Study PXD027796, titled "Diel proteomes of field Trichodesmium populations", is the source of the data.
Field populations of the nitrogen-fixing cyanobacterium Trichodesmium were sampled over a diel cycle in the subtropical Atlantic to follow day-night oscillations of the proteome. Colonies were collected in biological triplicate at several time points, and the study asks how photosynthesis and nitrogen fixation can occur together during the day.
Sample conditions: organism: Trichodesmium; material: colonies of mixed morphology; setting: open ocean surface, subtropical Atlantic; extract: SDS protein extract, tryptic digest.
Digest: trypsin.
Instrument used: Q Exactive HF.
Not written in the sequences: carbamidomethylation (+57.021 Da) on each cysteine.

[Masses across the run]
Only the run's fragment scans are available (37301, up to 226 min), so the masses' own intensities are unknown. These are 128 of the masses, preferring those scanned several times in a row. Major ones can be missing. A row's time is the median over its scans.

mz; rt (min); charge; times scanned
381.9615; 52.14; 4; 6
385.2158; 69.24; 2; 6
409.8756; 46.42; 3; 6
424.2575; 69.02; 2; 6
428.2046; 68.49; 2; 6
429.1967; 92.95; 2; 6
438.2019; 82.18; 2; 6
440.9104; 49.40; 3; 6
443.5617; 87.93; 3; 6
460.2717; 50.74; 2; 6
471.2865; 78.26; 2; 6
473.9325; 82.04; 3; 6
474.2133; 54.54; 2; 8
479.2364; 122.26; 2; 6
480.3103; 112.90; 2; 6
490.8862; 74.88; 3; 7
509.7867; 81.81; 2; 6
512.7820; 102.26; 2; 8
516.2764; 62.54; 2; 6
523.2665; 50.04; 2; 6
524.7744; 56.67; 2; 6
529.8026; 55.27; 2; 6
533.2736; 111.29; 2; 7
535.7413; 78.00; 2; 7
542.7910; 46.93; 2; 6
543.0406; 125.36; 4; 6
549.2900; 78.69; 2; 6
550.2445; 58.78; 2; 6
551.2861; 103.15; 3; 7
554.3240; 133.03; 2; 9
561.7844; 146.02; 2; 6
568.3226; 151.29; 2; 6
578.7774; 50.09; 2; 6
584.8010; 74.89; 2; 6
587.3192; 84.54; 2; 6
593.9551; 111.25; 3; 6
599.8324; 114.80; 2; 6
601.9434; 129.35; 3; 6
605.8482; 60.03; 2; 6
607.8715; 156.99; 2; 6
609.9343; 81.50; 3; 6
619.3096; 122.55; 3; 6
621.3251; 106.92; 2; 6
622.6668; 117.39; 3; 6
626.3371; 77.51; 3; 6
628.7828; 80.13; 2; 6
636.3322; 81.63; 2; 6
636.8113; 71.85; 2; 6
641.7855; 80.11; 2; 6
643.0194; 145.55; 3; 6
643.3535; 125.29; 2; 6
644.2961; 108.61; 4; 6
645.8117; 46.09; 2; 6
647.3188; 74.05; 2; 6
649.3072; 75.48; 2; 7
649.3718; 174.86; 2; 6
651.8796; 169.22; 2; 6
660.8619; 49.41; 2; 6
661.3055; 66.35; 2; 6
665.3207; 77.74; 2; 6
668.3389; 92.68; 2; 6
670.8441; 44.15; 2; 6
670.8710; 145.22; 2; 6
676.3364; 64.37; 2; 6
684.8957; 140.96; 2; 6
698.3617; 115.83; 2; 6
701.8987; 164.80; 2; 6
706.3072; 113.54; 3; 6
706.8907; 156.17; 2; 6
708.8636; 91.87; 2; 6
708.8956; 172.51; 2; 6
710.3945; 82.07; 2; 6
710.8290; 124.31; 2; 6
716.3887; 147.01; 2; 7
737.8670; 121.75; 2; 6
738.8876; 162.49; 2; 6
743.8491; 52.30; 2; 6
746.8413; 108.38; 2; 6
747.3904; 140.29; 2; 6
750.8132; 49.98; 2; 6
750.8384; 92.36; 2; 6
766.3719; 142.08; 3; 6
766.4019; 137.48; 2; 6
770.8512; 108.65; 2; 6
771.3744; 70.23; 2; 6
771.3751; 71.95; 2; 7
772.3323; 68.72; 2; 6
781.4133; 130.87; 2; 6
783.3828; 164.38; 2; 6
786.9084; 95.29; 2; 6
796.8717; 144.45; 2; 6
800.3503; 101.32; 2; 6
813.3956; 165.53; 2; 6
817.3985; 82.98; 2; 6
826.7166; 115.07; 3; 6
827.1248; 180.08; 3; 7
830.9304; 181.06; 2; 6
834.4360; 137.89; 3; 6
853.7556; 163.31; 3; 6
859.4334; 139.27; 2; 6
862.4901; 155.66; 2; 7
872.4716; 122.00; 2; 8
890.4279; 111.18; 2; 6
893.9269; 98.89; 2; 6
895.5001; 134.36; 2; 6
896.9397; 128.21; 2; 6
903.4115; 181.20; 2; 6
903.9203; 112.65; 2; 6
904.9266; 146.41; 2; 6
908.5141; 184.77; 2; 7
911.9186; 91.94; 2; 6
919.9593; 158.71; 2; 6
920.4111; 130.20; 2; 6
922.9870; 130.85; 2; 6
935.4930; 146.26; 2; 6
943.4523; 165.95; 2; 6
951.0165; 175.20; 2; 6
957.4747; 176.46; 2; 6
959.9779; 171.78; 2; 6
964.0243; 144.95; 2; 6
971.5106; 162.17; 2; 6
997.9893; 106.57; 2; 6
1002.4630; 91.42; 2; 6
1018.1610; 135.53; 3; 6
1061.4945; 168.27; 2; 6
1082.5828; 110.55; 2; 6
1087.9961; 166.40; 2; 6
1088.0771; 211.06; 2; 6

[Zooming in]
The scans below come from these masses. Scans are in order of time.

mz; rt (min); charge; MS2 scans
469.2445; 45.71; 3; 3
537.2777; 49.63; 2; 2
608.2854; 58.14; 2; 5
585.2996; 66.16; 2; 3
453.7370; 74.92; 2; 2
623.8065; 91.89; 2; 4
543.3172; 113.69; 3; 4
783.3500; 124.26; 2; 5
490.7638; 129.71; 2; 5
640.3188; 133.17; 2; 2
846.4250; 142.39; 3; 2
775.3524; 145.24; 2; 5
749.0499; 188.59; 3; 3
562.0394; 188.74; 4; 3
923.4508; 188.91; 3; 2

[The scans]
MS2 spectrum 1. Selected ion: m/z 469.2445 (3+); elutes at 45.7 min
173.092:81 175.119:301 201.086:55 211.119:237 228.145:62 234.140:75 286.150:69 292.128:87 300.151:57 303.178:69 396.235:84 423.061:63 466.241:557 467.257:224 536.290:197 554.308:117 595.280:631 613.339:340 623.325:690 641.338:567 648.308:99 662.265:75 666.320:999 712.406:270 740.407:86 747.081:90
Candidates, best first:
* ARPASASVAEYQR 80%
* ARPAASSVAEYQR 5%
More than one sequence is compatible with the scan.
Ions assigned for the leading candidate: 173.092 is int AE-28; 175.119 is y1; 201.086 is int AE; 211.119 is b2-17; 228.145 is b2; 286.150 is y2-17; 292.128 is int YQ; 303.178 is y2; 396.235 is b4; 466.241 is y3; 536.290 is b6-18; 554.308 is b6; 595.280 is y4; 613.339 is a7; 623.325 is b7-18; 641.338 is b7; 648.308 is y5-18; 666.320 is y5; 712.406 is a8; 740.407 is b8

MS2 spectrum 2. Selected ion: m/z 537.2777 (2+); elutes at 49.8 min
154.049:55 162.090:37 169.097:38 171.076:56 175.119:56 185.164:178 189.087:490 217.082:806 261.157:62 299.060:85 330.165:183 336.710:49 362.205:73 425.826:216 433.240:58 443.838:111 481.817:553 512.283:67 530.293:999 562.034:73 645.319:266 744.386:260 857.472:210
Candidates, best first:
* SEIVDPATNK 99%
Ions assigned: 169.097 is int PA; 189.087 is a2; 217.082 is b2; 261.157 is y2; 330.165 is b3; 362.205 is y3; 433.240 is y4; 512.283 is y5-18; 530.293 is y5; 645.319 is y6; 744.386 is y7; 857.472 is y8

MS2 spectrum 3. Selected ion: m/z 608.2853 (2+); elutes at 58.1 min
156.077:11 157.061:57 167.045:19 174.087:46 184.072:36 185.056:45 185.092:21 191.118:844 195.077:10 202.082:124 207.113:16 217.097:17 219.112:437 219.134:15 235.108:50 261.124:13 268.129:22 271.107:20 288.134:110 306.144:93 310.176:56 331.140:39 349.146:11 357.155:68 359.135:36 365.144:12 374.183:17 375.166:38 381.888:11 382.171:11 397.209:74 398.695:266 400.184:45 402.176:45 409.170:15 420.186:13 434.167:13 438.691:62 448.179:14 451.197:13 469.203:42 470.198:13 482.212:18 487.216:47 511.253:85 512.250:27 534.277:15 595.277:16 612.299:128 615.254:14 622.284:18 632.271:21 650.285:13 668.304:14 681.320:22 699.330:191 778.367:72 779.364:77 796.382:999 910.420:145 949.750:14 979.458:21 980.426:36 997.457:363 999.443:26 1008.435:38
Candidates, best first:
* AFSNPSTNSYK 99%
Ions assigned: 174.087 is int SN-28; 184.072 is int SN-18; 185.092 is int PS; 191.118 is a2; 202.082 is int SN; 207.113 is int FS-28; 217.097 is int FS-18; 219.112 is b2; 235.108 is int FS; 288.134 is b3-18; 306.144 is b3; 310.176 is y2; 365.144 is int NSY; 397.209 is y3; 398.695 is y7(2+); 400.184 is int NPST; 402.176 is b4-18; 420.186 is b4; 487.216 is int PSTNS; 511.253 is y4; 595.277 is y5-17; 612.299 is y5; 681.320 is y6-18; 699.330 is y6; 778.367 is y7-18; 779.364 is y7-17; 796.382 is y7; 910.420 is y8; 980.426 is y9-17; 997.457 is y9

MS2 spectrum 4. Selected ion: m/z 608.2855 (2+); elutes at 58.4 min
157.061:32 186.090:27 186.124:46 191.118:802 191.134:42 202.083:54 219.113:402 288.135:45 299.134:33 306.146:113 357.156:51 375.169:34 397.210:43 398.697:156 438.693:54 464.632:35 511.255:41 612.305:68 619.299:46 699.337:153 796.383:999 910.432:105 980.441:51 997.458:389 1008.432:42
The same precursor as scan 3 and at about the same time. The peaks in common include scan 3's y3, y4, y5, y6, y7, y7(2+), y8 and y9.
Candidates, best first:
* AFSNPSTNSYK 99%
Ions assigned: 191.118 is a2; 202.083 is int SN; 219.113 is b2; 288.135 is b3-18; 299.134 is int SNP; 306.146 is b3; 397.210 is y3; 398.697 is y7(2+); 511.255 is y4; 612.305 is y5; 699.337 is y6; 796.383 is y7; 910.432 is y8; 980.441 is y9-17; 997.458 is y9

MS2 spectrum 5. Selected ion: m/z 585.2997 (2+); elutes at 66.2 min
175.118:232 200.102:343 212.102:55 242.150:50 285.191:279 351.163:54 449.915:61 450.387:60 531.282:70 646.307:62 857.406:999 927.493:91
Candidates, best first:
* AAGIPNDNIER 99%
Ions assigned: 175.118 is y1; 200.102 is b3; 212.102 is int PN; 242.150 is int AGI; 531.282 is y4; 646.307 is y5; 857.406 is y7

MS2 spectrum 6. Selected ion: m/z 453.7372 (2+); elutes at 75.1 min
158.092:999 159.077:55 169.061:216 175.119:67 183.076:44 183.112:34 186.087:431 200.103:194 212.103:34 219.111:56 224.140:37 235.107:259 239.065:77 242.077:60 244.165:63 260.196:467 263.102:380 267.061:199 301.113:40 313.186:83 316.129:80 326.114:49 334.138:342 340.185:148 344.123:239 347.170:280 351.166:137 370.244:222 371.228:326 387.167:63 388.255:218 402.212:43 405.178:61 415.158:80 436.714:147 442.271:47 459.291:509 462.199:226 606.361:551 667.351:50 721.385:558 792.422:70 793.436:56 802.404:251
Candidates, best first:
* NADFAQLK 99%
Ions assigned: 158.092 is a2; 169.061 is b2-17; 186.087 is b2; 200.103 is int AQ; 219.111 is int FA; 235.107 is int DF-28; 260.196 is y2; 263.102 is int DF; 301.113 is b3; 313.186 is int AQL; 334.138 is int ADF; 347.170 is int FAQ; 370.244 is y3-18; 371.228 is y3-17; 388.255 is y3; 405.178 is int ADFA; 459.291 is y4; 462.199 is int DFAQ; 606.361 is y5; 721.385 is y6; 792.422 is y7

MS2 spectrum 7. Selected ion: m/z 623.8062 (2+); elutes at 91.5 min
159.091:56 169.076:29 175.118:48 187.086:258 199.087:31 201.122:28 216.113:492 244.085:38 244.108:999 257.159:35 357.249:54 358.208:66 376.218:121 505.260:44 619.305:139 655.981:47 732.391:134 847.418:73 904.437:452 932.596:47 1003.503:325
Candidates, best first:
* GWVGDINETQK 99%
Ions assigned: 159.091 is immonium W; 216.113 is a2; 244.108 is b2; 257.159 is y2-18; 358.208 is y3-18; 376.218 is y3; 505.260 is y4; 619.305 is y5; 732.391 is y6; 847.418 is y7; 904.437 is y8; 1003.503 is y9

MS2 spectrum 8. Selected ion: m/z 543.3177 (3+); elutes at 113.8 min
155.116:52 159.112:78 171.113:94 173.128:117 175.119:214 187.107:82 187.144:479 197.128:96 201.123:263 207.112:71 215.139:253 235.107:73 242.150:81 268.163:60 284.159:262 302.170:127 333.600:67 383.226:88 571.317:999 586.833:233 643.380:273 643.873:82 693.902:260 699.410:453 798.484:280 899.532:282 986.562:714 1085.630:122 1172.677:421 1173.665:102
Candidates, best first:
* AAVTLSVSTVKPLGER 99%
Ions assigned: 159.112 is int SV-28; 171.113 is int AV; 173.128 is int VT-28; 175.119 is y1; 187.107 is int SV; 187.144 is int TL-28; 197.128 is int TL-18; 201.123 is int VT; 215.139 is int TL; 242.150 is b3; 268.163 is int PLG; 284.159 is int TLS-18; 302.170 is int TLS; 571.317 is y5; 586.833 is y11(2+); 643.380 is y12(2+); 693.902 is y13(2+); 699.410 is y6; 798.484 is y7; 899.532 is y8; 986.562 is y9; 1085.630 is y10

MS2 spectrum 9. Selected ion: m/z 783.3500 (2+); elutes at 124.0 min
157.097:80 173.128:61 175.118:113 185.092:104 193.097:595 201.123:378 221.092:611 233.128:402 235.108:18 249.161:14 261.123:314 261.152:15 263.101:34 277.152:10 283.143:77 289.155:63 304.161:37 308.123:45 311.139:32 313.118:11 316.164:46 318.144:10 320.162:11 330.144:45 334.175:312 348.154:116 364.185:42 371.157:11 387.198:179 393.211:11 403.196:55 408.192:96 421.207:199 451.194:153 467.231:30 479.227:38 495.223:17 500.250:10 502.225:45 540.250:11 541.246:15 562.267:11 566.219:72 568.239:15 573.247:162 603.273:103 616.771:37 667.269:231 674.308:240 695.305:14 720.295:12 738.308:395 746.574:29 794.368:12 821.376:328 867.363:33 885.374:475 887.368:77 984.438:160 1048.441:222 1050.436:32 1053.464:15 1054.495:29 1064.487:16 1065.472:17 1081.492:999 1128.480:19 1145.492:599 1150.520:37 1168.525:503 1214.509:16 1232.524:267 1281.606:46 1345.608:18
Candidates, best first:
* GYISPYFATDM[Oxidation]ER 99%
Ions assigned: 157.097 is int SP-28; 173.128 is int IS-28; 175.118 is y1; 185.092 is int SP; 193.097 is a2; 201.123 is int IS; 221.092 is b2; 233.128 is int PY-28; 249.161 is int YI-28; 261.123 is int PY; 277.152 is int YI; 283.143 is int YF-28; 304.161 is y2; 311.139 is int YF; 316.164 is b3-18; 320.162 is int FAT; 330.144 is int SPY-18; 334.175 is b3; 348.154 is int SPY; 364.185 is int YIS; 387.198 is y3-64; 393.211 is a4; 403.196 is b4-18; 408.192 is int PYF; 421.207 is b4; 451.194 is y3; 479.227 is int PYFA; 495.223 is int SPYF; 500.250 is b5-18; 502.225 is y4-64; 541.246 is y9-64(2+); 566.219 is y4; 573.247 is y9(2+); 603.273 is y5-64; 616.771 is y10(2+); 667.269 is y5; 674.308 is y6-64; 695.305 is int PYFATD; 720.295 is y6-18; 738.308 is y6; 821.376 is y7-64; 867.363 is y7-18; 885.374 is y7; 984.438 is y8-64; 1048.441 is y8; 1081.492 is y9-64; 1145.492 is y9; 1168.525 is y10-64; 1214.509 is y10-18; 1232.524 is y10; 1281.606 is y11-64; 1345.608 is y11

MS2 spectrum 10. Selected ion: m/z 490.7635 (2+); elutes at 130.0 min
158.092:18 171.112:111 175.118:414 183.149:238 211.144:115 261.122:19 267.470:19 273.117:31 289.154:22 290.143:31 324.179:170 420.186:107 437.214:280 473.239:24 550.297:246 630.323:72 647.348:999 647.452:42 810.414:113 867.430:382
Candidates, best first:
* IGYPIFDR 90%
* IGYPLFDR 5%
These differ only by I and L, which have the same mass.
Ions assigned for the leading candidate: 158.092 is y1-17; 171.112 is b2; 175.118 is y1; 183.149 is int PI-28; 211.144 is int PI; 261.122 is int YP; 273.117 is y2-17; 290.143 is y2; 324.179 is y5(2+); 420.186 is y3-17; 437.214 is y3; 473.239 is int PIFD; 550.297 is y4; 630.323 is y5-17; 647.348 is y5; 810.414 is y6; 867.430 is y7

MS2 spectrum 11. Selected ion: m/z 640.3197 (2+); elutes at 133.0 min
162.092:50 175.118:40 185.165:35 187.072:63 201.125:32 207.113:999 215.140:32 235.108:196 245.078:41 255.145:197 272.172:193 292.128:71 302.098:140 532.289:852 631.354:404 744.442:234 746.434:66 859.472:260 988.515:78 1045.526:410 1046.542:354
Candidates, best first:
* SFGEDIVPYPR 99%
Ions assigned: 175.118 is y1; 187.072 is int GE; 207.113 is a2; 235.108 is b2; 245.078 is int ED; 255.145 is y2-17; 272.172 is y2; 292.128 is b3; 302.098 is int GED; 532.289 is y4; 631.354 is y5; 744.442 is y6; 859.472 is y7; 988.515 is y8; 1045.526 is y9

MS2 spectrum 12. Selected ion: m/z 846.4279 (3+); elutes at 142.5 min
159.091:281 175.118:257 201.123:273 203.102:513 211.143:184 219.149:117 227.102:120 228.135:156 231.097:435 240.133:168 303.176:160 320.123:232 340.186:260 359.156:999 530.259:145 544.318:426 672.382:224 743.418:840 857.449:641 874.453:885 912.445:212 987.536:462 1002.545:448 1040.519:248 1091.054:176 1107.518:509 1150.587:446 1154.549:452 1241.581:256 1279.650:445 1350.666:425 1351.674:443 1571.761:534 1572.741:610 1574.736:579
Candidates, best first:
* TEQVSALSDQKAEYLMAQQLQR 99%
Ions assigned: 175.118 is y1; 201.123 is int LS; 203.102 is a2; 228.135 is int QV; 231.097 is b2; 303.176 is y2; 359.156 is b3; 544.318 is y4; 672.382 is y5; 743.418 is y6; 874.453 is y7; 987.536 is y8; 1040.519 is y18(2+); 1150.587 is y9; 1241.581 is b12-17; 1279.650 is y10; 1350.666 is y11; 1351.674 is y11+i

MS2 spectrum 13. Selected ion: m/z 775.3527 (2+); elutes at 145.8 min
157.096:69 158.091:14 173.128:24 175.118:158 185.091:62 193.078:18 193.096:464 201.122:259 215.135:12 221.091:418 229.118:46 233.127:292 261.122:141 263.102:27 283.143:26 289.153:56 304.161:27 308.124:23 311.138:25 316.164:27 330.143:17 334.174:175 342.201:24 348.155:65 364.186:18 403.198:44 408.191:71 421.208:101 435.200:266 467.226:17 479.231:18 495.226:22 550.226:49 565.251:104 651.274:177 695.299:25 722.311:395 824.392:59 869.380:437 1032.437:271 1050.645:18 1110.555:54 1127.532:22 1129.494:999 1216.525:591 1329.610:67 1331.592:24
Relative to scan 9, this peptide measures about 15.99 Da lighter. Shared peaks include scan 9's b2, b3, b4, y1 and y2. Moved by the same mass: that scan's y3 to 435.200, y4 to 550.226, y5 to 651.274, y6 to 722.311, y7 to 869.380.
Candidates, best first:
* GYISPYFATDMER 99%
Ions assigned: 157.096 is int SP-28; 158.091 is y1-17; 173.128 is int IS-28; 175.118 is y1; 185.091 is int SP; 193.096 is a2; 201.122 is int IS; 221.091 is b2; 233.127 is int PY-28; 261.122 is int PY; 283.143 is int YF-28; 304.161 is y2; 311.138 is int YF; 316.164 is b3-18; 330.143 is int SPY-18; 334.174 is b3; 348.155 is int SPY; 364.186 is int YIS; 403.198 is b4-18; 408.191 is int PYF; 421.208 is b4; 435.200 is y3; 550.226 is y4; 565.251 is y9(2+); 651.274 is y5; 695.299 is int PYFATD; 722.311 is y6; 869.380 is y7; 1032.437 is y8; 1129.494 is y9; 1216.525 is y10; 1329.610 is y11

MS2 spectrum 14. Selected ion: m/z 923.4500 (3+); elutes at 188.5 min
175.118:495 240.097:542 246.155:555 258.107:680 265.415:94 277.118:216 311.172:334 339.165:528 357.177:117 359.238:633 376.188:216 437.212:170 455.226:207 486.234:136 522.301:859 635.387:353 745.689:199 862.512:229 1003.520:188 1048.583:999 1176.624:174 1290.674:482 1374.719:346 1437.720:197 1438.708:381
Candidates, best first:
* EQVFEMPTGGAAIM[Oxidation]NQGENLLYLAR 80%
* EQVFEM[Oxidation]PTGGAAIMNQGENLLYLAR 20%
Same sequence; the site is what is uncertain.
Ions assigned for the leading candidate: 175.118 is y1; 240.097 is b2-18; 246.155 is y2; 258.107 is b2; 277.118 is int FE; 339.165 is b3-18; 357.177 is b3; 359.238 is y3; 376.188 is int VFE; 455.226 is int PTGGAA; 486.234 is b4-18; 522.301 is y4; 635.387 is y5; 862.512 is y7; 1048.583 is y9; 1176.624 is y10; 1290.674 is y11; 1437.720 is y12

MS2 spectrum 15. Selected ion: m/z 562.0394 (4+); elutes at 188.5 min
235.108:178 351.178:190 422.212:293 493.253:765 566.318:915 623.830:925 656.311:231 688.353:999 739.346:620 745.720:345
Candidates, best first:
* NVHAAYTLEDFVQSLERPR 90%
Ions assigned: 235.108 is int AY; 351.178 is b3; 422.212 is b4; 493.253 is b5; 566.318 is y9(2+); 623.830 is y10(2+); 656.311 is b6; 688.353 is y11(2+); 739.346 is b7-18

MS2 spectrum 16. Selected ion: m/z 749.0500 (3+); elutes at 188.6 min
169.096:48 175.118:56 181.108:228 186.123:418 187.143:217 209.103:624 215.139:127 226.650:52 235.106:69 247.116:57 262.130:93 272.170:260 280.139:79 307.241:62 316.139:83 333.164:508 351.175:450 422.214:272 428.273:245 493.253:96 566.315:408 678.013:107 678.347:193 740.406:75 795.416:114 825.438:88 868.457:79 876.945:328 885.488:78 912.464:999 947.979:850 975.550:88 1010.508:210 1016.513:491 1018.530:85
Same neutral mass as scan 15, in a different charge state and at about the same time. The peaks in common include that scan's b3, b4, b5 and y9(2+).
Candidates, best first:
* NVHAAYTLEDFVQSLERPR 99%
Ions assigned: 175.118 is y1; 181.108 is int HA-28; 186.123 is a2; 187.143 is int TL-28; 209.103 is int HA; 215.139 is int TL; 235.106 is int AY; 272.170 is y2; 280.139 is int HAA; 333.164 is b3-18; 351.175 is b3; 422.214 is b4; 428.273 is y3; 493.253 is b5; 566.315 is y9(2+); 678.013 is y17(3+); 678.347 is y17(3+)+i; 740.406 is y6-17; 795.416 is y13(2+); 868.457 is y7-17; 876.945 is y14(2+); 885.488 is y7; 912.464 is y15(2+); 947.979 is y16(2+); 1016.513 is y17(2+)

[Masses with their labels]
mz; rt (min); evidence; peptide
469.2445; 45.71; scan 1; ARPASASVAEYQR (uncertain)
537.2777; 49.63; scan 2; SEIVDPATNK
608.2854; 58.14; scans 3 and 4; AFSNPSTNSYK
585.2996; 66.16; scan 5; AAGIPNDNIER
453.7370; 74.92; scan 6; NADFAQLK
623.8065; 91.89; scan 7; GWVGDINETQK
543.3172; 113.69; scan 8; AAVTLSVSTVKPLGER
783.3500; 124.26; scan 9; GYISPYFATDM[Oxidation]ER
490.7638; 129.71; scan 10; IGYPIFDR
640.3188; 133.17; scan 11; SFGEDIVPYPR
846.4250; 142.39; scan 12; TEQVSALSDQKAEYLMAQQLQR
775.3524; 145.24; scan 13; GYISPYFATDMER
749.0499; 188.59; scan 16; NVHAAYTLEDFVQSLERPR
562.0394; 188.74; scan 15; NVHAAYTLEDFVQSLERPR
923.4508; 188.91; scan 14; EQVFEMPTGGAAIM[Oxidation]NQGENLLYLAR (site uncertain)